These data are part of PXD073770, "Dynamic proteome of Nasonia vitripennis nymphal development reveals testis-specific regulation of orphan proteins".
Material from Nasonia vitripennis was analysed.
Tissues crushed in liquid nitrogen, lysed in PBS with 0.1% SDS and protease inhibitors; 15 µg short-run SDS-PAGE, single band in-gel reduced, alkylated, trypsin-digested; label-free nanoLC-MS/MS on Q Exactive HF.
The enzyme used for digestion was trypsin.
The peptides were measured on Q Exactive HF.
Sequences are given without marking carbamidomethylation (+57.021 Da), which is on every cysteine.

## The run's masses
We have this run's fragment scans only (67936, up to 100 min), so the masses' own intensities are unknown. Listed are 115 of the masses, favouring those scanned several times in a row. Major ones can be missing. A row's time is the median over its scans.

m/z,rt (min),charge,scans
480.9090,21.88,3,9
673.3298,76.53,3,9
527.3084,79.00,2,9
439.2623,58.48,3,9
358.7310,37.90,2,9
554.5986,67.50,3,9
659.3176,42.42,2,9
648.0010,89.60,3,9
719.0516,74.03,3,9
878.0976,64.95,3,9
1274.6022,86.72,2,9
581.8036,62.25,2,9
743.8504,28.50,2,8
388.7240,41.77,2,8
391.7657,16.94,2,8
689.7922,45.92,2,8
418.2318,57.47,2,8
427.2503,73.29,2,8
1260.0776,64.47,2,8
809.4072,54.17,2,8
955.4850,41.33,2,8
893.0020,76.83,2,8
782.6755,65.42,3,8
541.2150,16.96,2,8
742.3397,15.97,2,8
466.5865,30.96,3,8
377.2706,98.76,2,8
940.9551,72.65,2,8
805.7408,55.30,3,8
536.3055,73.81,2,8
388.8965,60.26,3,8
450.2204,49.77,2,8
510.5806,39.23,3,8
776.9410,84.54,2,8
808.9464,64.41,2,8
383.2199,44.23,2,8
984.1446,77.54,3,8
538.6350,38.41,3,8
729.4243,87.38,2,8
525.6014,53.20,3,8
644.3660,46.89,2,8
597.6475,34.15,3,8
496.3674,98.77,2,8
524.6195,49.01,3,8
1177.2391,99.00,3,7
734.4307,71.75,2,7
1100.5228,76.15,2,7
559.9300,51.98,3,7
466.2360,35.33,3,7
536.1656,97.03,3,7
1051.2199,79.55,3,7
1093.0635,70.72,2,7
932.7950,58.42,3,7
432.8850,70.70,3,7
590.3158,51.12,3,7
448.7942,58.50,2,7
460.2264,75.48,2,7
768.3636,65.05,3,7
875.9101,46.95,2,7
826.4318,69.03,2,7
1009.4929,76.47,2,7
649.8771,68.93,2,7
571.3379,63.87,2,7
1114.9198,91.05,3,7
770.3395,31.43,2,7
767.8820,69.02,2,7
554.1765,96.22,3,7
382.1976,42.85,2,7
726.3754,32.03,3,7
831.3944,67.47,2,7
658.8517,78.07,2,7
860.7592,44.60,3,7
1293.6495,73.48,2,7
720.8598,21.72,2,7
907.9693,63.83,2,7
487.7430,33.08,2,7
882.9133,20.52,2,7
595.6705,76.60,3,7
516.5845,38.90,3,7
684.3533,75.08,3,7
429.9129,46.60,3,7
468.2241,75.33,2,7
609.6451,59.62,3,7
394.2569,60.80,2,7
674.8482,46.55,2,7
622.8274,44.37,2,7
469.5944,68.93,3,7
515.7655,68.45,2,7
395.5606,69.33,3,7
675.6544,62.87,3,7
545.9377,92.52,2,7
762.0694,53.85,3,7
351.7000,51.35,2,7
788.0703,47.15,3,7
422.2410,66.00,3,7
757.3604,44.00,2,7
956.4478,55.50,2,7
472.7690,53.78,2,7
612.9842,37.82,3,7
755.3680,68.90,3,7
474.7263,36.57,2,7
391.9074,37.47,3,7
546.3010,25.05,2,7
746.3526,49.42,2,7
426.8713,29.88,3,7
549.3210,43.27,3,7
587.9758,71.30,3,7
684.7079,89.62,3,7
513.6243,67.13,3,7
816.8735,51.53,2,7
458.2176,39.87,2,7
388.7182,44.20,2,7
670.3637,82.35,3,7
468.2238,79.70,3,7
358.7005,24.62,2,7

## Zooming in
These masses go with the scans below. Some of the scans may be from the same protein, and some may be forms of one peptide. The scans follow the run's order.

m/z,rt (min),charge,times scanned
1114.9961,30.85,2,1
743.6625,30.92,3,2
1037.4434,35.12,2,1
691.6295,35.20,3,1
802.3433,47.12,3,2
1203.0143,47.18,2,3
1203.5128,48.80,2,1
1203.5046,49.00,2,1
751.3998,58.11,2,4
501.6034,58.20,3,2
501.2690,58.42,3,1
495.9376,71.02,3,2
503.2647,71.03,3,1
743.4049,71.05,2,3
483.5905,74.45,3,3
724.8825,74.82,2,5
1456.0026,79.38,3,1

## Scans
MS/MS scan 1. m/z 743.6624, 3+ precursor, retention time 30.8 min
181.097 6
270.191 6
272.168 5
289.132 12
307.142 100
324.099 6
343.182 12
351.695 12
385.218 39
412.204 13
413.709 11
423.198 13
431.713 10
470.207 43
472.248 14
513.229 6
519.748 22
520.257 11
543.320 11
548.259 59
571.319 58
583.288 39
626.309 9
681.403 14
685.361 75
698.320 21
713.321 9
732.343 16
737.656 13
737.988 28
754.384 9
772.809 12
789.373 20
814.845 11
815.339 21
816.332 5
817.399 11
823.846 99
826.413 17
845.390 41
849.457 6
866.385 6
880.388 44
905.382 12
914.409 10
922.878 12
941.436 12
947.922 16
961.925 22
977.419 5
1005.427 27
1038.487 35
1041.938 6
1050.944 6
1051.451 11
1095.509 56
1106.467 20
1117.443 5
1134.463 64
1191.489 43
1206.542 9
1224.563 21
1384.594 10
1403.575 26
Leading candidate: RLDSVNCCEGPDKDIYCK
Match confidence: 99%
Protein: LIM zinc-binding domain-containing protein (A0A7M6W5M8)
Ion assignments:
| m/z | ion |
|---|---|
| 307.14 | y2 |
| 823.85 | b14^2 |
| 685.36 | b6 |
| 1134.46 | b9 |
| 548.26 | y9^2 |
| 571.32 | b5 |
| 1095.51 | y9 |
| 880.39 | b15^2 |
| 1191.49 | b10 |
| 470.21 | y3 |
| 845.39 | b7 |
| 583.29 | y4 |
| 385.22 | b3 |
| 1038.49 | y8 |
| 737.99 | prec-NH3^3 |
| 1005.43 | b8 |
| 1403.58 | b12 |
| 961.93 | b16^2 |
| 519.75 | y8^2 |
| 1224.56 | y10 |
| 698.32 | y5 |
| 815.34 | b14-NH3^2 |
| 1106.47 | a9 |
| 826.41 | y6 |
| 472.25 | b4 |
| 423.20 | b7^2 |
| 737.66 | prec-H2O^3 |
| 941.44 | y7 |
| 343.18 | b6^2 |
| 289.13 | y2-H2O |
| 772.81 | y12^2 |
| 922.88 | y15^2 |
| 543.32 | a5 |
| 814.85 | b14-H2O^2 |
| 817.40 | a7 |
| 413.71 | y6^2 |
| 1384.59 | y11 |
| 1206.54 | y10-H2O |
| 270.19 | b2 |
| 324.10 | int. YC |
| 1041.94 | b17^2 |
| 1117.44 | b9-NH3 |
| 977.42 | a8 |

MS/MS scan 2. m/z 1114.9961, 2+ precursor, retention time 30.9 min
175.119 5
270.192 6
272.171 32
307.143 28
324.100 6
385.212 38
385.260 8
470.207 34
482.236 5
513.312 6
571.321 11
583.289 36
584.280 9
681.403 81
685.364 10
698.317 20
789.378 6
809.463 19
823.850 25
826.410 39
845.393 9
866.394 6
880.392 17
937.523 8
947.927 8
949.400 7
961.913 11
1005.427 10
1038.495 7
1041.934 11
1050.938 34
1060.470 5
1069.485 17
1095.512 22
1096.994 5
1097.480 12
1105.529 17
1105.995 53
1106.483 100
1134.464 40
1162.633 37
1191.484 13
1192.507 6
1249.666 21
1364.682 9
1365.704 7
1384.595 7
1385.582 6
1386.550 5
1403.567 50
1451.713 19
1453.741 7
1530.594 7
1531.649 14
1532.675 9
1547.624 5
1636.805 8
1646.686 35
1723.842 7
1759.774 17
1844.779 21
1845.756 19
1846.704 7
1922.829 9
Same neutral mass as scan 1, at another charge and at about the same time. Recurring here: that scan's y2, y3, y4, y5, y6, y8, y9 and y11.
Leading candidate: RLDSVNCCEGPDKDIYCK
Match confidence: 99%
Protein: LIM zinc-binding domain-containing protein (A0A7M6W5M8)
Ion assignments:
| m/z | ion |
|---|---|
| 1106.48 | prec-NH3^2 |
| 1106.00 | prec-H2O^2 |
| 1403.57 | b12 |
| 1134.46 | b9 |
| 826.41 | y6 |
| 385.21 | b3 |
| 583.29 | y4 |
| 1646.69 | b14 |
| 470.21 | y3 |
| 307.14 | y2 |
| 823.85 | b14^2 |
| 1095.51 | y9 |
| 1844.78 | y15 |
| 698.32 | y5 |
| 1759.77 | b15 |
| 880.39 | b15^2 |
| 1531.65 | b13 |
| 1191.48 | b10 |
| 1041.93 | b17^2 |
| 961.91 | b16^2 |
| 571.32 | b5 |
| 685.36 | b6 |
| 1005.43 | b8 |
| 1922.83 | b16 |
| 845.39 | b7 |
| 1384.60 | y11 |
| 1038.50 | y8 |
| 270.19 | b2 |
| 324.10 | int. YC |
| 1386.55 | b12-NH3 |
Probably co-isolated: QDSSSSGQSDSPQQQPAQLPR (2+), giving y1 175.12, y2 272.17, y4 513.31, y6 681.40, y7 809.46, y8 937.52, y10 1162.63, y11 1249.67, y12 1364.68, y13 1451.71, b15 1547.62, y15 1636.81, y16 1723.84

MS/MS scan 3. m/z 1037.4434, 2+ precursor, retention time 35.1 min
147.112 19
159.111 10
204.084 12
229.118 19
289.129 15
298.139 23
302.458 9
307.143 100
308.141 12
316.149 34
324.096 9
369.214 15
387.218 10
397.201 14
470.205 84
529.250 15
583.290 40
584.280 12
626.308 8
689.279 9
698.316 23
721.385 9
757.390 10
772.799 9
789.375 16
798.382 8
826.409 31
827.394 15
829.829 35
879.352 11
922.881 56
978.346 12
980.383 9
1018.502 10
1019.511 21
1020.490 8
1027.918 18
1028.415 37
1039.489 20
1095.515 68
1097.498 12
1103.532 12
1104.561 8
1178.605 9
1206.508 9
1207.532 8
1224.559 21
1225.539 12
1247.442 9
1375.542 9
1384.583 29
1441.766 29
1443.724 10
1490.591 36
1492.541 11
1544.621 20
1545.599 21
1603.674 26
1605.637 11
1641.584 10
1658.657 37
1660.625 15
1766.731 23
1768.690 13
Leading candidate: LDSVNCCEGPDKDIYCK isolated at M+1
Match confidence: 99%
Protein: LIM zinc-binding domain-containing protein (A0A7M6W5M8)
Ion assignments:
| m/z | ion |
|---|---|
| 307.14 | y2 |
| 470.21 | y3 |
| 1095.52 | y9 |
| 922.88 | y15^2 |
| 583.29 | y4 |
| 1028.42 | prec-NH3^2 |
| 1658.66 | y13 |
| 1490.59 | b13 |
| 829.83 | y13^2 |
| 316.15 | b3 |
| 826.41 | y6 |
| 1384.58 | y11 |
| 1603.67 | b14 |
| 298.14 | b3-H2O |
| 1766.73 | b15 |
| 698.32 | y5 |
| 1224.56 | y10 |
| 1544.62 | y12 |
| 229.12 | b2 |
| 147.11 | y1 |
| 1027.92 | prec-H2O^2 |
| 397.20 | b4-H2O |
| 980.38 | y16^2 |
| 1375.54 | b12 |
| 772.80 | y12^2 |
| 1020.49 | y8-H2O |
| 1207.53 | y10-NH3 |

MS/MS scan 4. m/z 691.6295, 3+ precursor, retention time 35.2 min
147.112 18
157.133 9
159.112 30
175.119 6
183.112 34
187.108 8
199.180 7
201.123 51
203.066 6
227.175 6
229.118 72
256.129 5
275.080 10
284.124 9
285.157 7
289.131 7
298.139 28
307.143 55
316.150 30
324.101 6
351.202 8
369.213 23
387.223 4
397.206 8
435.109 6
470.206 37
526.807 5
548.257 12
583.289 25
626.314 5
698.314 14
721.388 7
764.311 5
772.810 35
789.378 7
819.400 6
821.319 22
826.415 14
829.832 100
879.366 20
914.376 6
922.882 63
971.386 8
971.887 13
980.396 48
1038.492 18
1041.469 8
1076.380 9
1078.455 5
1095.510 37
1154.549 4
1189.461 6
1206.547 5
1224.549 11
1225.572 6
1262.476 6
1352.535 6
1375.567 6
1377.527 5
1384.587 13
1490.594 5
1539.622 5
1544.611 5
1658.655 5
Relative to scan 1, the neutral mass is about 156.10 Da lighter. Shared peaks include scan 1's y6, y8, y9, y9^2, y10, y11, y12^2 and y15^2. Moved by the same mass: scan 1's b3 to 229.12 (b2 here), b4 to 316.15 (b3 here).
Leading candidate: LDSVNCCEGPDKDIYCK
Match confidence: 99%
Protein: LIM zinc-binding domain-containing protein (A0A7M6W5M8)
Ion assignments:
| m/z | ion |
|---|---|
| 829.83 | y13^2 |
| 229.12 | b2 |
| 922.88 | y15^2 |
| 307.14 | y2 |
| 201.12 | a2 |
| 980.40 | y16^2 |
| 1095.51 | y9 |
| 470.21 | y3 |
| 772.81 | y12^2 |
| 159.11 | int. SV-CO |
| 316.15 | b3 |
| 298.14 | b3-H2O |
| 583.29 | y4 |
| 821.32 | y13-NH3^2 |
| 879.37 | y14^2 |
| 147.11 | y1 |
| 1038.49 | y8 |
| 826.42 | y6 |
| 698.31 | y5 |
| 971.89 | y16-NH3^2 |
| 1384.59 | y11 |
| 548.26 | y9^2 |
| 1224.55 | y10 |
| 275.08 | int. NC |
| 284.12 | int. EGP |
| 397.21 | b4-H2O |
| 971.39 | y16-H2O^2 |
| 187.11 | int. SV |
| 289.13 | y2-H2O |
| 914.38 | y15-NH3^2 |
| 1375.57 | b12 |
| 324.10 | int. YC |
| 203.07 | int. DS |
| 435.11 | int. NCC |
| 1544.61 | y12 |
| 1206.55 | y10-H2O |
| 1490.59 | b13 |
| 1658.66 | y13 |

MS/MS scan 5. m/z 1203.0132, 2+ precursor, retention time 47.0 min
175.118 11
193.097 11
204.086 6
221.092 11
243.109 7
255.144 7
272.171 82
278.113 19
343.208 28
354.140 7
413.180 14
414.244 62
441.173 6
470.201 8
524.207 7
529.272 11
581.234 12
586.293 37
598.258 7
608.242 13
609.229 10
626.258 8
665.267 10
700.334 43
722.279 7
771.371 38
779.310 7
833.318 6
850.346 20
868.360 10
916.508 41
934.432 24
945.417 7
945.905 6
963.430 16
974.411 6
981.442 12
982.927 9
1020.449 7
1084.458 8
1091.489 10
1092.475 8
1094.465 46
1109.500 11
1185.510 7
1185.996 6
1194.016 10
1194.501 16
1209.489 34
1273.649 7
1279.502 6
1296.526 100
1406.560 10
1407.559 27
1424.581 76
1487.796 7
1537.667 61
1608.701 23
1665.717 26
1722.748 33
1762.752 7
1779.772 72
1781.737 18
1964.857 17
Leading candidate: GYGYGQGGGALQSDCYANGDAAPR
Match confidence: 99%
Protein: LIM zinc-binding domain-containing protein (A0A7M6W5M8)
Ion assignments:
| m/z | ion |
|---|---|
| 1296.53 | y12 |
| 272.17 | y2 |
| 1424.58 | y13 |
| 1779.77 | y18 |
| 414.24 | y4 |
| 1537.67 | y14 |
| 1094.47 | y10 |
| 700.33 | y7 |
| 771.37 | y8 |
| 586.29 | y6 |
| 1209.49 | y11 |
| 1722.75 | y17 |
| 343.21 | y3 |
| 1407.56 | y13-NH3 |
| 1665.72 | y16 |
| 934.43 | y9 |
| 1608.70 | y15 |
| 850.35 | b10-H2O |
| 278.11 | b3 |
| 1964.86 | y20 |
| 1194.50 | prec-NH3^2 |
| 963.43 | b11-H2O |
| 413.18 | a4 |
| 608.24 | b6-H2O |
| 981.44 | b11 |
| 175.12 | y1 |
| 193.10 | a2 |
| 1109.50 | b12 |
| 221.09 | b2 |
| 529.27 | y5 |
| 868.36 | b10 |
| 1091.49 | b12-H2O |
| 1194.02 | prec-H2O^2 |
| 1406.56 | y13-H2O |
| 609.23 | b6-NH3 |
| 665.27 | b7-H2O |
| 982.93 | y20^2 |
| 1092.48 | b12-NH3 |
| 626.26 | b6 |
| 1084.46 | y22-NH3^2 |
| 1762.75 | y18-NH3 |
| 598.26 | a6 |
| 243.11 | int. GQG |
| 945.42 | y19-H2O^2 |
| 779.31 | b9-H2O |
| 255.14 | y2-NH3 |
| 1279.50 | y12-NH3 |
| 974.41 | y20-NH3^2 |
| 441.17 | b4 |
| 945.91 | y19-NH3^2 |

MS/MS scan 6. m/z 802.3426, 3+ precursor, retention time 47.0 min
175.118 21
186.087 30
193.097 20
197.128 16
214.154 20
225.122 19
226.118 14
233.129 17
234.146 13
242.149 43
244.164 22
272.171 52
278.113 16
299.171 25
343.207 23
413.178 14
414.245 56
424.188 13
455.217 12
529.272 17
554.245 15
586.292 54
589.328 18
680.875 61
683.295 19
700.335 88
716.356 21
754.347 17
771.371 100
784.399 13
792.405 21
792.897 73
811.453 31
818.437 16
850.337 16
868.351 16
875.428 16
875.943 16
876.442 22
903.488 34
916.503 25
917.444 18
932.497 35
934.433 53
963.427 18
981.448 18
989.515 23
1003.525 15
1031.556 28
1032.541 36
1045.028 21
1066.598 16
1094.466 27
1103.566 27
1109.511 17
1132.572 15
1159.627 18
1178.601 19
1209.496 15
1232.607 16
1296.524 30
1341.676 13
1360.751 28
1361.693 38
The same neutral mass as scan 5, in a different charge state and at about the same time. Recurring here: scan 5's y5, y6, y7, y8, y9, y10, y11 and y12.
Leading candidate: GYGYGQGGGALQSDCYANGDAAPR
Match confidence: 99%
Protein: LIM zinc-binding domain-containing protein (A0A7M6W5M8)
Ion assignments:
| m/z | ion |
|---|---|
| 771.37 | y8 |
| 700.34 | y7 |
| 414.25 | y4 |
| 586.29 | y6 |
| 934.43 | y9 |
| 272.17 | y2 |
| 186.09 | int. GGA |
| 1296.52 | y12 |
| 1094.47 | y10 |
| 299.17 | int. GGAL |
| 343.21 | y3 |
| 175.12 | y1 |
| 193.10 | a2 |
| 981.45 | b11 |
| 963.43 | b11-H2O |
| 754.35 | y8-NH3 |
| 529.27 | y5 |
| 278.11 | b3 |
| 868.35 | b10 |
| 1209.50 | y11 |
Probably co-isolated: QLEEAESQVNQLSK (2+), giving y2 234.15, b2 242.15, y5 589.33, y8 903.49, y10 1103.57, y11 1232.61

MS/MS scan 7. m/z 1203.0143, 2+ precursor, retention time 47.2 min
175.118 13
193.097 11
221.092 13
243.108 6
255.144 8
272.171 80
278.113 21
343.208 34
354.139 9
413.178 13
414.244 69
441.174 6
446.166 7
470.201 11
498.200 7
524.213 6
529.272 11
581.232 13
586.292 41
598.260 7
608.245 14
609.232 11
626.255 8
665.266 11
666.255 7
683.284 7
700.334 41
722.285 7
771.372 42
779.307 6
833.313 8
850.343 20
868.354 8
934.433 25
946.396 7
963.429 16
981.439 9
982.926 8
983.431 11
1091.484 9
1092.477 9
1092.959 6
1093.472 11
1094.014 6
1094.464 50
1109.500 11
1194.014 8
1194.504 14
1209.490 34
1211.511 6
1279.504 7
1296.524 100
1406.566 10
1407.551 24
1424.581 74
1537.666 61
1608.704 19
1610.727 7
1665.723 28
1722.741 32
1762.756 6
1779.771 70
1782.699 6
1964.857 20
The same precursor as scan 5 and at about the same time. Shared peaks include that scan's y13, y14, y15, y16, y17, y18, y20 and y20^2.
Leading candidate: GYGYGQGGGALQSDCYANGDAAPR
Match confidence: 99%
Protein: LIM zinc-binding domain-containing protein (A0A7M6W5M8)
Ion assignments:
| m/z | ion |
|---|---|
| 1296.52 | y12 |
| 272.17 | y2 |
| 1424.58 | y13 |
| 1779.77 | y18 |
| 414.24 | y4 |
| 1537.67 | y14 |
| 1094.46 | y10 |
| 771.37 | y8 |
| 700.33 | y7 |
| 586.29 | y6 |
| 1209.49 | y11 |
| 343.21 | y3 |
| 1722.74 | y17 |
| 1665.72 | y16 |
| 934.43 | y9 |
| 1407.55 | y13-NH3 |
| 278.11 | b3 |
| 1964.86 | y20 |
| 850.34 | b10-H2O |
| 1608.70 | y15 |
| 963.43 | b11-H2O |
| 1194.50 | prec-NH3^2 |
| 608.25 | b6-H2O |
| 175.12 | y1 |
| 413.18 | a4 |
| 221.09 | b2 |
| 665.27 | b7-H2O |
| 609.23 | b6-NH3 |
| 983.43 | y20^2+i |
| 470.20 | a5 |
| 193.10 | a2 |
| 1093.47 | b12-NH3+i |
| 1109.50 | b12 |
| 529.27 | y5 |
| 1406.57 | y13-H2O |
| 981.44 | b11 |
| 1092.48 | b12-NH3 |
| 1091.48 | b12-H2O |
| 1194.01 | prec-H2O^2 |
| 868.35 | b10 |
| 982.93 | y20^2 |
| 626.26 | b6 |
| 255.14 | y2-NH3 |
| 722.29 | b8-H2O |
| 598.26 | a6 |
| 498.20 | b5 |
| 1279.50 | y12-NH3 |
| 666.26 | b7-NH3 |
| 243.11 | int. GQG |
| 779.31 | b9-H2O |
| 1092.96 | y22^2 |
| 441.17 | b4 |

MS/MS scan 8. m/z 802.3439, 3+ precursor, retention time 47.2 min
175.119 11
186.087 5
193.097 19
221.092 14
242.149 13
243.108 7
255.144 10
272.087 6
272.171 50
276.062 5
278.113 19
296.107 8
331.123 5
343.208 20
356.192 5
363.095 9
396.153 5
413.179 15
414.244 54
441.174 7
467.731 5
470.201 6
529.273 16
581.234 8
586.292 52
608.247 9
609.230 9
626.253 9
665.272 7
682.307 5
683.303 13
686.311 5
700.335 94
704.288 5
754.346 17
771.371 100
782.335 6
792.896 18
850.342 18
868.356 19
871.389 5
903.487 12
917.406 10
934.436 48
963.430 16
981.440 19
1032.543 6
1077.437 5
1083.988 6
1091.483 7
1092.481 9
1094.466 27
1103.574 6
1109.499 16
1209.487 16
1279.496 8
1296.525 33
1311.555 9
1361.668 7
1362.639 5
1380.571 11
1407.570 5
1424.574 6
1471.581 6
The same neutral mass as scan 5, at another charge and at about the same time. Recurring here: scan 5's y6, y7, y8, y9, y10, y11, y12 and y13.
Leading candidate: GYGYGQGGGALQSDCYANGDAAPR
Match confidence: 99%
Protein: LIM zinc-binding domain-containing protein (A0A7M6W5M8)
Ion assignments:
| m/z | ion |
|---|---|
| 771.37 | y8 |
| 700.34 | y7 |
| 414.24 | y4 |
| 586.29 | y6 |
| 272.17 | y2 |
| 934.44 | y9 |
| 1296.53 | y12 |
| 1094.47 | y10 |
| 343.21 | y3 |
| 278.11 | b3 |
| 981.44 | b11 |
| 868.36 | b10 |
| 193.10 | a2 |
| 850.34 | b10-H2O |
| 754.35 | y8-NH3 |
| 529.27 | y5 |
| 963.43 | b11-H2O |
| 1209.49 | y11 |
| 1109.50 | b12 |
| 413.18 | a4 |
| 221.09 | b2 |
| 683.30 | y7-NH3 |
| 242.15 | int. LQ |
| 175.12 | y1 |
| 917.41 | y9-NH3 |
| 255.14 | y2-NH3 |
| 609.23 | b6-NH3 |
| 1311.56 | b14 |
| 1092.48 | b12-NH3 |
| 608.25 | b6-H2O |
| 626.25 | b6 |
| 363.10 | int. SDC |
| 1279.50 | y12-NH3 |
| 665.27 | b7-H2O |
| 1091.48 | b12-H2O |
| 243.11 | int. GQG |
| 441.17 | b4 |
| 1424.57 | y13 |
| 1471.58 | b15 |
| 1077.44 | y10-NH3 |
| 331.12 | int. QSD |
| 186.09 | int. GQ |
| 704.29 | y13-NH3^2 |
| 276.06 | int. DC |

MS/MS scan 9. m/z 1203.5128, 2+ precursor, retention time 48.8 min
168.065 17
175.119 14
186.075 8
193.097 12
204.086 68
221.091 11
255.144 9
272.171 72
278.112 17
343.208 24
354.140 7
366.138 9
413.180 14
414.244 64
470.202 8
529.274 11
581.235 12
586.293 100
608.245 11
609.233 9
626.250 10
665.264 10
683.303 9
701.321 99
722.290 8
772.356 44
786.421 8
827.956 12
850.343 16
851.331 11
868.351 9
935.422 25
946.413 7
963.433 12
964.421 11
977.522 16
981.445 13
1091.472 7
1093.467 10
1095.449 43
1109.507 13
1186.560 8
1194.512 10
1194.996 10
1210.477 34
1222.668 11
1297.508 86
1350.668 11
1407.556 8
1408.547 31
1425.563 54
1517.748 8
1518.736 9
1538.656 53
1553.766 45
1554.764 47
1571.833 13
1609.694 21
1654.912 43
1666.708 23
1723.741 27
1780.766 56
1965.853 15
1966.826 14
Compared with scan 7, this peptide measures about 1.00 Da heavier. The peaks in common include scan 7's b11, b12, y1, y2, y3, y4, y5 and y6. Moved by the same mass: that scan's y7 to 701.32, y8 to 772.36, y9 to 935.42, y10 to 1095.45, y11 to 1210.48.
Leading candidate: GYGYGQGGGALQSDCYAN(deam)GDAAPR
Match confidence: 99%
Protein: LIM zinc-binding domain-containing protein (A0A7M6W5M8)
Ion assignments:
| m/z | ion |
|---|---|
| 586.29 | y6 |
| 701.32 | y7 |
| 1297.51 | y12 |
| 272.17 | y2 |
| 414.24 | y4 |
| 1780.77 | y18 |
| 1425.56 | y13 |
| 1538.66 | y14 |
| 772.36 | y8 |
| 1095.45 | y10 |
| 1210.48 | y11 |
| 1408.55 | y13-NH3 |
| 1723.74 | y17 |
| 935.42 | y9 |
| 343.21 | y3 |
| 1666.71 | y16 |
| 1609.69 | y15 |
| 278.11 | b3 |
| 850.34 | b10-H2O |
| 1965.85 | y20 |
| 175.12 | y1 |
| 981.45 | b11 |
| 1109.51 | b12 |
| 963.43 | b11-H2O |
| 193.10 | a2 |
| 221.09 | b2 |
| 608.25 | b6-H2O |
| 964.42 | b11-NH3 |
| 851.33 | b10-NH3 |
| 529.27 | y5 |
| 665.26 | b7-H2O |
| 1195.00 | prec-NH3^2 |
| 1194.51 | prec-H2O^2 |
| 626.25 | b6 |
| 1093.47 | y22^2 |
| 609.23 | b6-NH3 |
| 255.14 | y2-NH3 |
| 868.35 | b10 |
| 683.30 | y7-H2O |
| 1407.56 | y13-H2O |
| 722.29 | b8-H2O |

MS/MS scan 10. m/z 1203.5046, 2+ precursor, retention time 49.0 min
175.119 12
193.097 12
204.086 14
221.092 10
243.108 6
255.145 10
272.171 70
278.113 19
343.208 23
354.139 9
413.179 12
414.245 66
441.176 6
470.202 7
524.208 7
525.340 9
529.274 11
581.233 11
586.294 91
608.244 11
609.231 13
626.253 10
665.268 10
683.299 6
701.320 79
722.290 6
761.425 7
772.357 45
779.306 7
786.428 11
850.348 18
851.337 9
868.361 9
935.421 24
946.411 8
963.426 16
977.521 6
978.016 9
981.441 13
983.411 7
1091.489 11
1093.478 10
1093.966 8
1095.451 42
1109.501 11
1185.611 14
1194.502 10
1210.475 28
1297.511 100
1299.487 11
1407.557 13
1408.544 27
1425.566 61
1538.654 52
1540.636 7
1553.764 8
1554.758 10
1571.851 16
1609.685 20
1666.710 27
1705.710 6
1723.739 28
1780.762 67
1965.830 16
The same precursor as scan 9 and at about the same time. The peaks in common include that scan's y12, y13, y14, y15, y16, y17, y18 and y20.
Leading candidate: GYGYGQGGGALQSDCYAN(deam)GDAAPR
Match confidence: 99%
Protein: LIM zinc-binding domain-containing protein (A0A7M6W5M8)
Ion assignments:
| m/z | ion |
|---|---|
| 1297.51 | y12 |
| 586.29 | y6 |
| 701.32 | y7 |
| 272.17 | y2 |
| 1780.76 | y18 |
| 414.25 | y4 |
| 1425.57 | y13 |
| 1538.65 | y14 |
| 772.36 | y8 |
| 1095.45 | y10 |
| 1723.74 | y17 |
| 1210.48 | y11 |
| 1666.71 | y16 |
| 1408.54 | y13-NH3 |
| 935.42 | y9 |
| 343.21 | y3 |
| 1609.69 | y15 |
| 278.11 | b3 |
| 850.35 | b10-H2O |
| 1965.83 | y20 |
| 963.43 | b11-H2O |
| 609.23 | b6-NH3 |
| 981.44 | b11 |
| 1407.56 | y13-H2O |
| 413.18 | a4 |
| 175.12 | y1 |
| 193.10 | a2 |
| 1109.50 | b12 |
| 608.24 | b6-H2O |
| 1091.49 | b12-H2O |
| 529.27 | y5 |
| 221.09 | b2 |
| 665.27 | b7-H2O |
| 1194.50 | prec-H2O^2 |
| 255.15 | y2-NH3 |
| 626.25 | b6 |
| 851.34 | b10-NH3 |
| 868.36 | b10 |
| 983.41 | y20^2 |
| 779.31 | b9-H2O |
| 722.29 | b8-H2O |
| 243.11 | int. GQG |
| 441.18 | b4 |

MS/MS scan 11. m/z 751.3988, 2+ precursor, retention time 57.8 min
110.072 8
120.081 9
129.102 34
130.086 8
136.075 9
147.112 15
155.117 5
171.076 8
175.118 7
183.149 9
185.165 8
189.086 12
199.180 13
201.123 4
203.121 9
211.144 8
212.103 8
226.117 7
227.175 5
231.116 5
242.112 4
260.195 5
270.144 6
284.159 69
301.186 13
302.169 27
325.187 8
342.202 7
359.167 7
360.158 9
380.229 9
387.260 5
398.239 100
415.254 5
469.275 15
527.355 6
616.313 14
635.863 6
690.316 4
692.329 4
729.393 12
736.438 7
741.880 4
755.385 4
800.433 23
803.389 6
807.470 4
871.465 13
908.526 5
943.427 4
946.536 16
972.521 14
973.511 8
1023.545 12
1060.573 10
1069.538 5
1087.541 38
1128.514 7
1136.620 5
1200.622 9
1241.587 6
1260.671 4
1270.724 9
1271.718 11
Leading candidate: STLIDTAAIM(ox)APPGK
Match confidence: 99%
Protein: LIM zinc-binding domain-containing protein (A0A7M6W5M8)
Ion assignments:
| m/z | ion |
|---|---|
| 398.24 | y4 |
| 284.16 | b3-H2O |
| 1087.54 | y11 |
| 129.10 | y1-H2O |
| 302.17 | b3 |
| 800.43 | y8 |
| 147.11 | y1 |
| 469.28 | y5 |
| 972.52 | y10 |
| 616.31 | y6 |
| 199.18 | int. LI-CO |
| 301.19 | y3 |
| 871.47 | y9 |
| 729.39 | y7 |
| 1023.55 | y11-CH4SO |
| 189.09 | b2 |
| 380.23 | y4-H2O |
| 1200.62 | y12 |
| 130.09 | y1-NH3 |
| 171.08 | b2-H2O |
| 342.20 | int. LID |
| 1069.54 | y11-H2O |
| 387.26 | a4 |
| 415.25 | b4 |
| 227.18 | int. LI |
| 1136.62 | y12-CH4SO |
| 807.47 | y9-CH4SO |
| 755.39 | b8-H2O |

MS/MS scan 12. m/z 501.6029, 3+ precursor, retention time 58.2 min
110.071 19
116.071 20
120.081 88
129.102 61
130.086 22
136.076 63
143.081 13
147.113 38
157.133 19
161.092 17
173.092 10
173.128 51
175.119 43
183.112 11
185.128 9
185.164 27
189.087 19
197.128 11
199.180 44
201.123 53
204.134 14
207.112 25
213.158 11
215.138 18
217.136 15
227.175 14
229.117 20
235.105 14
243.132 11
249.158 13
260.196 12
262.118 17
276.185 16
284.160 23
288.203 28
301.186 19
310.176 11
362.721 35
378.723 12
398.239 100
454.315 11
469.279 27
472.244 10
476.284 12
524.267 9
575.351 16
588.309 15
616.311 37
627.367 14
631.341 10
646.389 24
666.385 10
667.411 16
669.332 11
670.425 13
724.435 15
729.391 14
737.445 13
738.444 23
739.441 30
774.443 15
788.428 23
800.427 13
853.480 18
Leading candidate: STLIDTAAIM(ox)APPGK isolated at M+1
Match confidence: 99%
Protein: LIM zinc-binding domain-containing protein (A0A7M6W5M8)
Ion assignments:
| m/z | ion |
|---|---|
| 398.24 | y4 |
| 129.10 | y1-H2O |
| 147.11 | y1 |
| 616.31 | y6 |
| 469.28 | y5 |
| 284.16 | b3-H2O |
| 130.09 | y1-NH3 |
| 301.19 | y3 |
| 189.09 | b2 |
| 161.09 | a2 |
| 729.39 | y7 |
| 204.13 | y2 |
| 800.43 | y8 |

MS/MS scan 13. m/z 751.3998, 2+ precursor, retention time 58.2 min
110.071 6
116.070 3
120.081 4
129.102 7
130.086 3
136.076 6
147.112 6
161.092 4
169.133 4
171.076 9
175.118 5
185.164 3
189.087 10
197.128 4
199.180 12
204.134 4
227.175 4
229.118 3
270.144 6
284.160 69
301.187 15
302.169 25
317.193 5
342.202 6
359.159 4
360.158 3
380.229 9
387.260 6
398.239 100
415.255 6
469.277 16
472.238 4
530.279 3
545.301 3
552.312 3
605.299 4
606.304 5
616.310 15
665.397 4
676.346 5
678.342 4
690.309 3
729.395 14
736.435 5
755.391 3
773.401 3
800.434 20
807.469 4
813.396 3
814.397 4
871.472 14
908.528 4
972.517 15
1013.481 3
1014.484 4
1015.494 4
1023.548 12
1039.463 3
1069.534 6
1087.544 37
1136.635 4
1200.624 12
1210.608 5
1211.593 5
Same precursor as scan 11 and at about the same time. The peaks in common include that scan's y5, y6, y7, y8, y9, y10, y11 and y12.
Leading candidate: STLIDTAAIM(ox)APPGK
Match confidence: 99%
Protein: LIM zinc-binding domain-containing protein (A0A7M6W5M8)
Ion assignments:
| m/z | ion |
|---|---|
| 398.24 | y4 |
| 284.16 | b3-H2O |
| 1087.54 | y11 |
| 302.17 | b3 |
| 800.43 | y8 |
| 469.28 | y5 |
| 616.31 | y6 |
| 301.19 | y3 |
| 972.52 | y10 |
| 871.47 | y9 |
| 729.40 | y7 |
| 1023.55 | y11-CH4SO |
| 1200.62 | y12 |
| 199.18 | int. LI-CO |
| 189.09 | b2 |
| 171.08 | b2-H2O |
| 380.23 | y4-H2O |
| 129.10 | y1-H2O |
| 342.20 | int. LID |
| 415.26 | b4 |
| 387.26 | a4 |
| 147.11 | y1 |
| 1069.53 | y11-H2O |
| 736.44 | y8-CH4SO |
| 807.47 | y9-CH4SO |
| 1136.64 | y12-CH4SO |
| 665.40 | y7-CH4SO |
| 204.13 | y2 |
| 161.09 | a2 |
| 227.18 | int. LI |
| 755.39 | b8-H2O |
| 773.40 | b8 |
| 229.12 | int. ID |
| 552.31 | y6-CH4SO |
| 530.28 | b5 |
| 130.09 | y1-NH3 |

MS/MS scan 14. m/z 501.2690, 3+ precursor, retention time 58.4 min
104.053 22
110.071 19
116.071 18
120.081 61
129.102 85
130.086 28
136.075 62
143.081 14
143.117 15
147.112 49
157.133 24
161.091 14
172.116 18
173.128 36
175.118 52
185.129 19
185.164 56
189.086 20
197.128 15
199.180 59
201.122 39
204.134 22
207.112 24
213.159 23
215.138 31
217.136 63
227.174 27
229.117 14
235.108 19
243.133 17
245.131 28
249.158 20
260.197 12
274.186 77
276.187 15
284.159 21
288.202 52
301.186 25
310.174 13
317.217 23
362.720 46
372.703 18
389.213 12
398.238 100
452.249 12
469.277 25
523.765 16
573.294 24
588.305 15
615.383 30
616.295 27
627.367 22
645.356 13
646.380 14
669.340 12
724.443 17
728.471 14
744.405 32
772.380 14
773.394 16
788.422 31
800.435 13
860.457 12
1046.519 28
Same neutral mass as scan 13, at another charge and at about the same time. Recurring here: scan 13's b2, b8, y1, y2, y3, y4, y5 and y8.
Leading candidate: STLIDTAAIM(ox)APPGK
Match confidence: 99%
Protein: LIM zinc-binding domain-containing protein (A0A7M6W5M8)
Ion assignments:
| m/z | ion |
|---|---|
| 398.24 | y4 |
| 129.10 | y1-H2O |
| 147.11 | y1 |
| 130.09 | y1-NH3 |
| 469.28 | y5 |
| 301.19 | y3 |
| 104.05 | imm. M |
| 204.13 | y2 |
| 284.16 | b3-H2O |
| 189.09 | b2 |
| 773.39 | b8 |
| 161.09 | a2 |
| 800.44 | y8 |
| 452.25 | y5-NH3 |

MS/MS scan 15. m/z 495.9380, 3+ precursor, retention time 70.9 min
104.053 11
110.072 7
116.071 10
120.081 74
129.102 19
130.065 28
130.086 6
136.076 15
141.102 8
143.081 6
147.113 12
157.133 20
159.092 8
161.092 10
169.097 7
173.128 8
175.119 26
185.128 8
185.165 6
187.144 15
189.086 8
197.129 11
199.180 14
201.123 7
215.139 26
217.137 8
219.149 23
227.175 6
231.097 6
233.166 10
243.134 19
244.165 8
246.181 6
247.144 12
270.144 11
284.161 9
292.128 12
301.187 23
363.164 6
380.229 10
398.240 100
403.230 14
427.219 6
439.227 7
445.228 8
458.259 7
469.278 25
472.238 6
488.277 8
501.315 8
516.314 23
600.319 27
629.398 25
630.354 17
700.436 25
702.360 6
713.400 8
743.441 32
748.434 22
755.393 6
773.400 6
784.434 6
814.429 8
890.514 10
Relative to scan 11, this peptide measures about 15.99 Da lighter. Recurring here: scan 11's b2, y1, y3, y4 and y5. Moved by the same mass: scan 11's y6 to 600.32, y7 to 713.40, y8 to 784.43.
Leading candidate: STLIDTAAIMAPPGK
Match confidence: 99%
Protein: LIM zinc-binding domain-containing protein (A0A7M6W5M8)
Ion assignments:
| m/z | ion |
|---|---|
| 398.24 | y4 |
| 600.32 | y6 |
| 469.28 | y5 |
| 301.19 | y3 |
| 129.10 | y1-H2O |
| 147.11 | y1 |
| 104.05 | imm. M |
| 161.09 | a2 |
| 380.23 | y4-H2O |
| 284.16 | b3-H2O |
| 713.40 | y7 |
| 189.09 | b2 |
| 755.39 | b8-H2O |
| 130.09 | y1-NH3 |
| 773.40 | b8 |
| 784.43 | y8 |
| 702.36 | b7 |

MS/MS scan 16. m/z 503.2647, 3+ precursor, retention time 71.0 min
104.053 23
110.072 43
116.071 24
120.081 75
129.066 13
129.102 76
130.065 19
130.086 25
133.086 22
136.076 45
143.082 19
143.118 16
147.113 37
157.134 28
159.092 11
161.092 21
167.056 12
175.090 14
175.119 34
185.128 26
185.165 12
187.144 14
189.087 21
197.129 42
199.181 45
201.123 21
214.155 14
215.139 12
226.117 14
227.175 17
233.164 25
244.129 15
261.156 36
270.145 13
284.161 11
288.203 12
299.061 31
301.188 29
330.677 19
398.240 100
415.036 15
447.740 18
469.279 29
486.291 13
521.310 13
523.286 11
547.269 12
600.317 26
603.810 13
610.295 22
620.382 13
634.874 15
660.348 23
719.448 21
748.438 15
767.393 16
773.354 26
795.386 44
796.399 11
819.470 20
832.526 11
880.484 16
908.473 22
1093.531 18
Against scan 15, the neutral mass is about 21.98 Da heavier. Recurring here: that scan's b2, y1, y3, y4, y5 and y6. Moved by the same mass: that scan's b8 to 795.39.
Leading candidate: STLIDTAAIMAPPGK with a sodium ion in place of a proton (+21.982 Da); the site is not settled
Match confidence: 90%
Protein: LIM zinc-binding domain-containing protein (A0A7M6W5M8)
Ion assignments:
| m/z | ion |
|---|---|
| 398.24 | y4 |
| 129.10 | y1-H2O |
| 795.39 | b8 |
| 147.11 | y1 |
| 301.19 | y3 |
| 469.28 | y5 |
| 600.32 | y6 |
| 130.09 | y1-NH3 |
| 104.05 | imm. M |
| 660.35 | y13^2 |
| 908.47 | b9 |
| 189.09 | b2 |
| 161.09 | a2 |
| 1093.53 | y11 |
| 767.39 | a8 |
| 244.13 | int. TAA |
| 226.12 | int. TAA-H2O |
| 603.81 | y12^2 |
| 547.27 | y11^2 |
| 284.16 | b3-H2O |

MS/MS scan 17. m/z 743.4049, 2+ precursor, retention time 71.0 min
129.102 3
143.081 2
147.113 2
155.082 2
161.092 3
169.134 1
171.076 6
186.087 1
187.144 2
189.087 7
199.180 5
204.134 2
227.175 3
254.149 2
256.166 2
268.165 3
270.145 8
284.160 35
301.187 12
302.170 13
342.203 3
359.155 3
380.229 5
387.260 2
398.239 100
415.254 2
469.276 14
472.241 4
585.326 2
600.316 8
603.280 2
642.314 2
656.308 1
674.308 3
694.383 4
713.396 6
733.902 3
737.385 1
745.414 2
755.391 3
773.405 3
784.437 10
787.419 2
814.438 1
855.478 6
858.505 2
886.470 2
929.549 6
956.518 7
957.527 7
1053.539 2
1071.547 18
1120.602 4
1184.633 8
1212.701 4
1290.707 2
Same neutral mass as scan 15, in a different charge state and at about the same time. Recurring here: that scan's b8, y1, y3, y4, y5, y6, y7 and y8.
Leading candidate: STLIDTAAIMAPPGK
Match confidence: 99%
Protein: LIM zinc-binding domain-containing protein (A0A7M6W5M8)
Ion assignments:
| m/z | ion |
|---|---|
| 398.24 | y4 |
| 284.16 | b3-H2O |
| 1071.55 | y11 |
| 469.28 | y5 |
| 302.17 | b3 |
| 301.19 | y3 |
| 784.44 | y8 |
| 600.32 | y6 |
| 1184.63 | y12 |
| 957.53 | y10+i |
| 189.09 | b2 |
| 956.52 | y10 |
| 713.40 | y7 |
| 855.48 | y9 |
| 171.08 | b2-H2O |
| 380.23 | y4-H2O |
| 199.18 | int. LI-CO |
| 359.16 | int. DTAA |
| 755.39 | b8-H2O |
| 227.18 | int. LI |
| 342.20 | int. LID |
| 773.41 | b8 |
| 129.10 | y1-H2O |
| 161.09 | a2 |
| 415.25 | b4 |
| 143.08 | int. AA |
| 147.11 | y1 |
| 1053.54 | y11-H2O |
| 204.13 | y2 |
| 387.26 | a4 |
| 155.08 | int. PG |
| 256.17 | int. AAI |

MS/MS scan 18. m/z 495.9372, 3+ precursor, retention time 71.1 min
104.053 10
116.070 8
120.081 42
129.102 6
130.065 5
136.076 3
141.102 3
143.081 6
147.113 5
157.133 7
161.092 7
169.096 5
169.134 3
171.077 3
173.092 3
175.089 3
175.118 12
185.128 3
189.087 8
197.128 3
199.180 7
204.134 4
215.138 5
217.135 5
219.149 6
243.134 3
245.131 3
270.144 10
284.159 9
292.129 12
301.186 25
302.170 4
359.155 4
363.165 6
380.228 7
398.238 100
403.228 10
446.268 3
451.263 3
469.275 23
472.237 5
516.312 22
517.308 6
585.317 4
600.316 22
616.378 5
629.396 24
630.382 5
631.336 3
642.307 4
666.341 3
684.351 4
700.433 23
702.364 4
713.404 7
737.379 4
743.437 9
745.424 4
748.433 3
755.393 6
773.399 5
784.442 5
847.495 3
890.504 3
The same precursor as scan 15 and at about the same time. Recurring here: that scan's b8, y1, y3, y4, y5, y6, y7 and y8.
Leading candidate: STLIDTAAIMAPPGK
Match confidence: 99%
Protein: LIM zinc-binding domain-containing protein (A0A7M6W5M8)
Ion assignments:
| m/z | ion |
|---|---|
| 398.24 | y4 |
| 301.19 | y3 |
| 469.28 | y5 |
| 600.32 | y6 |
| 104.05 | imm. M |
| 284.16 | b3-H2O |
| 189.09 | b2 |
| 157.13 | int. AI-CO |
| 161.09 | a2 |
| 380.23 | y4-H2O |
| 713.40 | y7 |
| 755.39 | b8-H2O |
| 143.08 | int. AA |
| 129.10 | y1-H2O |
| 773.40 | b8 |
| 147.11 | y1 |
| 217.14 | int. IM-CO |
| 215.14 | int. TL |
| 784.44 | y8 |
| 169.10 | int. AP |
| 204.13 | y2 |
| 359.16 | int. DTAA |
| 684.35 | b7-H2O |
| 302.17 | b3 |
| 702.36 | b7 |
| 245.13 | int. IM |
| 185.13 | int. AI |
| 197.13 | int. TL-H2O |
| 171.08 | b2-H2O |
| 173.09 | int. TA |
| 141.10 | int. AP-CO |

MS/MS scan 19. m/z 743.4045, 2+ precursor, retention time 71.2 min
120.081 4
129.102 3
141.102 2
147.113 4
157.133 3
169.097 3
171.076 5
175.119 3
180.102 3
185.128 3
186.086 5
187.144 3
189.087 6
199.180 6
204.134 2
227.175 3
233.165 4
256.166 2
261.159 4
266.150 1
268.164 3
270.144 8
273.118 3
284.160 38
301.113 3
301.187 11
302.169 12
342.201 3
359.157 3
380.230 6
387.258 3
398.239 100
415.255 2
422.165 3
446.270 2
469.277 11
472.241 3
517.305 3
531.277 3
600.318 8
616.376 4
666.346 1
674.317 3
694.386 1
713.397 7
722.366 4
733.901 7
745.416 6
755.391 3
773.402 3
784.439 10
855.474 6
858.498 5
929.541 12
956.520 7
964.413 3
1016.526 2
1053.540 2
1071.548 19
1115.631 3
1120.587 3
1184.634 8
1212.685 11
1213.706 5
Same precursor as scan 17 and at about the same time. Shared peaks include that scan's y5, y6, y7, y8, y9, y10, y11 and y12.
Leading candidate: STLIDTAAIMAPPGK
Match confidence: 99%
Protein: LIM zinc-binding domain-containing protein (A0A7M6W5M8)
Ion assignments:
| m/z | ion |
|---|---|
| 398.24 | y4 |
| 284.16 | b3-H2O |
| 1071.55 | y11 |
| 302.17 | b3 |
| 469.28 | y5 |
| 301.19 | y3 |
| 784.44 | y8 |
| 1184.63 | y12 |
| 600.32 | y6 |
| 713.40 | y7 |
| 956.52 | y10 |
| 189.09 | b2 |
| 199.18 | int. LI-CO |
| 855.47 | y9 |
| 380.23 | y4-H2O |
| 171.08 | b2-H2O |
| 147.11 | y1 |
| 157.13 | int. AI-CO |
| 342.20 | int. LID |
| 129.10 | y1-H2O |
| 755.39 | b8-H2O |
| 773.40 | b8 |
| 387.26 | a4 |
| 227.18 | int. LI |
| 359.16 | int. DTAA |
| 185.13 | int. AI |
| 169.10 | int. AP |
| 204.13 | y2 |
| 415.26 | b4 |
| 141.10 | int. AP-CO |
| 1053.54 | y11-H2O |
| 256.17 | int. AAI |
| 266.15 | int. APP |

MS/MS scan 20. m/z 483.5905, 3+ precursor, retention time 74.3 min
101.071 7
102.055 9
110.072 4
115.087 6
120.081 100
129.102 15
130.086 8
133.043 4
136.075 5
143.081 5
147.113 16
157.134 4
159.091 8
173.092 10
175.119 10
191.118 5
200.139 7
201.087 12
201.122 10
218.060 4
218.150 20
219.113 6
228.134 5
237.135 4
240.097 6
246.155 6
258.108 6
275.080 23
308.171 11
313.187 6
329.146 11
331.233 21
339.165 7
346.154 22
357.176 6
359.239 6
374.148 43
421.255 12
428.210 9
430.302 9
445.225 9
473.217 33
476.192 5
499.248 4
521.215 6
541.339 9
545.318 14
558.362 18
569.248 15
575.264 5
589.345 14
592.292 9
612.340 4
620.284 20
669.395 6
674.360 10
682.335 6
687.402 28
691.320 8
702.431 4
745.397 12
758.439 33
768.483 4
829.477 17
Leading candidate: CGGVVFAAEQVLAK
Match confidence: 99%
Protein: LIM zinc-binding domain-containing protein (A0A7M6W5M8)
Ion assignments:
| m/z | ion |
|---|---|
| 120.08 | imm. F |
| 374.15 | b4 |
| 473.22 | b5 |
| 758.44 | y7 |
| 687.40 | y6 |
| 275.08 | b3 |
| 346.15 | a4 |
| 331.23 | y3 |
| 620.28 | b6 |
| 218.15 | y2 |
| 558.36 | y5 |
| 829.48 | y8 |
| 147.11 | y1 |
| 129.10 | y1-H2O |
| 201.09 | int. AE |
| 329.15 | int. AEQ |
| 201.12 | y2-NH3 |
| 173.09 | int. AE-CO |
| 445.23 | a5 |
| 430.30 | y4 |
| 102.06 | imm. E |
| 592.29 | a6 |
| 541.34 | y5-NH3 |
| 130.09 | y1-NH3 |
| 691.32 | b7 |
| 339.17 | int. EQV-H2O |
| 200.14 | y2-H2O |
| 101.07 | imm. Q |
| 115.09 | int. AA-CO |
| 357.18 | int. EQV |
| 313.19 | int. GGVV |
| 258.11 | int. EQ |
| 240.10 | int. EQ-H2O |
| 669.40 | y6-H2O |
| 219.11 | int. FA |
| 228.13 | int. QV |
| 143.08 | int. AA |
| 191.12 | int. FA-CO |
| 133.04 | a1 |
| 218.06 | b2 |
Probably co-isolated: VHAIPAIAEWIAR (3+), giving y1 175.12, b2 237.14, y2 246.16, b3 308.17, y3 359.24, b4 421.26, y4 545.32, b6 589.35, y5 674.36, b7 702.43, y6 745.40

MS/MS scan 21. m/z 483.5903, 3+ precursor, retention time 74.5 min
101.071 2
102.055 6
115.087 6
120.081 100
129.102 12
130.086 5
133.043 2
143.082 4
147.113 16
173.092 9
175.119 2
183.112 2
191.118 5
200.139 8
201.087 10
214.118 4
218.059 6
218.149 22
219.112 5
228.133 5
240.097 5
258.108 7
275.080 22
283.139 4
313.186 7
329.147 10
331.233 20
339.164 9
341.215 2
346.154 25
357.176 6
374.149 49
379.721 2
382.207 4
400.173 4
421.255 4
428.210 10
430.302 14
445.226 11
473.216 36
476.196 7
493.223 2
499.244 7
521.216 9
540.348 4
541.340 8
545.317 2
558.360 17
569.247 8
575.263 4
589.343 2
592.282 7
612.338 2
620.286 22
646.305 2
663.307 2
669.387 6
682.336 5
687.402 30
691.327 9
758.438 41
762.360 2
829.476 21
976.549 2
Same precursor as scan 20 and at about the same time. Recurring here: scan 20's y1, y2, y3, y4, y5, y6, y7 and y8.
Leading candidate: CGGVVFAAEQVLAK
Match confidence: 99%
Protein: LIM zinc-binding domain-containing protein (A0A7M6W5M8)
Ion assignments:
| m/z | ion |
|---|---|
| 120.08 | imm. F |
| 374.15 | b4 |
| 758.44 | y7 |
| 473.22 | b5 |
| 687.40 | y6 |
| 346.15 | a4 |
| 620.29 | b6 |
| 218.15 | y2 |
| 275.08 | b3 |
| 829.48 | y8 |
| 331.23 | y3 |
| 558.36 | y5 |
| 147.11 | y1 |
| 430.30 | y4 |
| 129.10 | y1-H2O |
| 201.09 | int. AE |
| 329.15 | int. AEQ |
| 428.21 | int. AEQV |
| 339.16 | int. EQV-H2O |
| 173.09 | int. AE-CO |
| 691.33 | b7 |
| 200.14 | y2-H2O |
| 258.11 | int. EQ |
| 313.19 | int. GGVV |
| 102.06 | imm. E |
| 115.09 | int. AA-CO |
| 357.18 | int. EQV |
| 669.39 | y6-H2O |
| 218.06 | b2 |
| 240.10 | int. EQ-H2O |
| 228.13 | int. QV |
| 219.11 | int. FA |
| 130.09 | y1-NH3 |
| 191.12 | int. FA-CO |
| 143.08 | int. AA |
| 214.12 | int. GGV |
| 341.22 | int. QVL |
| 101.07 | imm. Q |
| 133.04 | a1 |
| 762.36 | b8 |
| 976.55 | y9 |
| 379.72 | y7^2 |

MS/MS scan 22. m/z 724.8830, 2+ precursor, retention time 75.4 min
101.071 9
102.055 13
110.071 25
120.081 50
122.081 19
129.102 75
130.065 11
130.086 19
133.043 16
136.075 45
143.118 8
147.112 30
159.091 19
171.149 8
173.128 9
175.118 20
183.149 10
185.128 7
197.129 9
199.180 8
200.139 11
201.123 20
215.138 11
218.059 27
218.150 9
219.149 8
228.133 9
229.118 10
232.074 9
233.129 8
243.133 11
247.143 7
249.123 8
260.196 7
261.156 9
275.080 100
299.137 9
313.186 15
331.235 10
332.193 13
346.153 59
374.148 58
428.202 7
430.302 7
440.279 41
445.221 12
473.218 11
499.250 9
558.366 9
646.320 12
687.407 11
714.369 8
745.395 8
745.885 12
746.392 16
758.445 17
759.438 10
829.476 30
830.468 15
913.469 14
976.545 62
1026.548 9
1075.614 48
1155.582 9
The same neutral mass as scan 20, at another charge. Recurring here: scan 20's y1, y2, y3, y4, y5, y6, y7 and y8.
Leading candidate: CGGVVFAAEQVLAK
Match confidence: 99%
Protein: LIM zinc-binding domain-containing protein (A0A7M6W5M8)
Ion assignments:
| m/z | ion |
|---|---|
| 275.08 | b3 |
| 129.10 | y1-H2O |
| 976.55 | y9 |
| 346.15 | a4 |
| 374.15 | b4 |
| 120.08 | imm. F |
| 1075.61 | y10 |
| 147.11 | y1 |
| 829.48 | y8 |
| 218.06 | b2 |
| 201.12 | y2-NH3 |
| 130.09 | y1-NH3 |
| 758.45 | y7 |
| 133.04 | a1 |
| 313.19 | int. GGVV |
| 102.06 | imm. E |
| 445.22 | a5 |
| 200.14 | y2-H2O |
| 687.41 | y6 |
| 473.22 | b5 |
| 331.24 | y3 |
| 101.07 | imm. Q |
| 218.15 | y2 |
| 228.13 | int. QV |
| 558.37 | y5 |
| 219.15 | int. VF-CO |
| 430.30 | y4 |
| 247.14 | int. VF |
| 185.13 | int. LA |

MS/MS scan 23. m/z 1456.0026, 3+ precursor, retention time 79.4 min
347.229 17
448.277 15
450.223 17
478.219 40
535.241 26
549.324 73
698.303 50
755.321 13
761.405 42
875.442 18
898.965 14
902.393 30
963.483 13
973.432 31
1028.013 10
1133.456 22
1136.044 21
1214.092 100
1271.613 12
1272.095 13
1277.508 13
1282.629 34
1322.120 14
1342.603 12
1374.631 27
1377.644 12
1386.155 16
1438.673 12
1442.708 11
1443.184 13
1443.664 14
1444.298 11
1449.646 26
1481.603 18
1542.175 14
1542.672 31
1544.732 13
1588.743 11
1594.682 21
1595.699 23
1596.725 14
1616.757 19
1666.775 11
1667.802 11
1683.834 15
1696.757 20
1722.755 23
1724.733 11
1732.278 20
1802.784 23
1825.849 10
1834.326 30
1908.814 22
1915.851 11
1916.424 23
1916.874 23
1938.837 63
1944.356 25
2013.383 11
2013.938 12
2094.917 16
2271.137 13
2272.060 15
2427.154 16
Leading candidate: WGPHGYGFACGSGFLQTDGVSEEELSASRPFYNPDTTSIK isolated at M+1
Match confidence: 85%
Close rivals: GWPHGYGFACGSGFLQTDGVSEEELSASRPFYNPDTTSIK isolated at M+1 10%
Protein: LIM zinc-binding domain-containing protein (A0A7M6W5M8)
Ion assignments for the leading candidate:
| m/z | ion |
|---|---|
| 1214.09 | y22^2 |
| 549.32 | y5 |
| 1938.84 | b18 |
| 698.30 | b6 |
| 761.41 | y7 |
| 478.22 | b4 |
| 1282.63 | y11 |
| 973.43 | b9 |
| 1542.67 | b29^2+i |
| 1834.33 | y34^2 |
| 902.39 | b8 |
| 1374.63 | y38^3 |
| 535.24 | b5 |
| 1449.65 | prec-H2O^3 |
| 1944.36 | y36^2 |
| 1802.78 | b33^2 |
| 1595.70 | b15+i |
| 1722.76 | b16 |
| 1908.81 | b35^2 |
| 1133.46 | b10 |
| 1594.68 | b15 |
| 1136.04 | y20^2 |
| 1732.28 | y32^2 |
| 1696.76 | y31^2 |
| 1616.76 | y30^2 |
| 875.44 | y8 |
| 1481.60 | b14 |
| 450.22 | a4 |
| 347.23 | y3 |
| 2427.15 | y22 |
| 1386.16 | y25^2 |
| 2094.92 | b20 |
| 1683.83 | y15 |
| 448.28 | y4 |
| 1542.18 | b29^2 |
| 1322.12 | y24^2 |
| 898.97 | y16^2 |
| 1544.73 | y28^2 |
| 1277.51 | b12 |
| 755.32 | b7 |
| 963.48 | y17^2 |
| 1271.61 | y23^2 |
| 1377.64 | y25-NH3^2 |
| 1666.78 | y15-NH3 |
| 1915.85 | y35^2 |
| 1442.71 | y26^2 |
| 1028.01 | y18^2 |
| 1825.85 | y34-NH3^2 |

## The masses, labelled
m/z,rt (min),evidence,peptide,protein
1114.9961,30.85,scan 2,RLDSVNCCEGPDKDIYCK,LIM zinc-binding domain-containing protein (A0A7M6W5M8)
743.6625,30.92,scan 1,RLDSVNCCEGPDKDIYCK,LIM zinc-binding domain-containing protein (A0A7M6W5M8)
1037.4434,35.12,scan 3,LDSVNCCEGPDKDIYCK isolated at M+1,LIM zinc-binding domain-containing protein (A0A7M6W5M8)
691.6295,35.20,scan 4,LDSVNCCEGPDKDIYCK,LIM zinc-binding domain-containing protein (A0A7M6W5M8)
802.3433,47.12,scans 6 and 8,GYGYGQGGGALQSDCYANGDAAPR,LIM zinc-binding domain-containing protein (A0A7M6W5M8)
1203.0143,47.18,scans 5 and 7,GYGYGQGGGALQSDCYANGDAAPR,LIM zinc-binding domain-containing protein (A0A7M6W5M8)
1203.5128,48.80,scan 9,GYGYGQGGGALQSDCYAN(deam)GDAAPR,LIM zinc-binding domain-containing protein (A0A7M6W5M8)
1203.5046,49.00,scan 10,GYGYGQGGGALQSDCYAN(deam)GDAAPR,LIM zinc-binding domain-containing protein (A0A7M6W5M8)
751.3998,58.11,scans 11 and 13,STLIDTAAIM(ox)APPGK,LIM zinc-binding domain-containing protein (A0A7M6W5M8)
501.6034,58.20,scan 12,STLIDTAAIM(ox)APPGK isolated at M+1,LIM zinc-binding domain-containing protein (A0A7M6W5M8)
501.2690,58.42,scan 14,STLIDTAAIM(ox)APPGK,LIM zinc-binding domain-containing protein (A0A7M6W5M8)
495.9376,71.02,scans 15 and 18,STLIDTAAIMAPPGK,LIM zinc-binding domain-containing protein (A0A7M6W5M8)
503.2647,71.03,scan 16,"STLIDTAAIMAPPGK plus a sodium ion in place of a proton (+21.982 Da), site not determined",LIM zinc-binding domain-containing protein (A0A7M6W5M8)
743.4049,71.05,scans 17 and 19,STLIDTAAIMAPPGK,LIM zinc-binding domain-containing protein (A0A7M6W5M8)
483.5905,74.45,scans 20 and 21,CGGVVFAAEQVLAK,LIM zinc-binding domain-containing protein (A0A7M6W5M8)
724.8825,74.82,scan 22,CGGVVFAAEQVLAK,LIM zinc-binding domain-containing protein (A0A7M6W5M8)
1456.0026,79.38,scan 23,WGPHGYGFACGSGFLQTDGVSEEELSASRPFYNPDTTSIK isolated at M+1,LIM zinc-binding domain-containing protein (A0A7M6W5M8)

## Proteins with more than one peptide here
- Scans 1, 2, 3, 4, 5, 6, 7, 8, 9, 10, 11, 12, 13, 14, 15, 16, 17, 18, 19, 20, 21, 22 and 23: 6 peptides of LIM zinc-binding domain-containing protein (A0A7M6W5M8). These scans cover residues 151-168, 179-217, 222-235 and 276-315 of its 494 residues.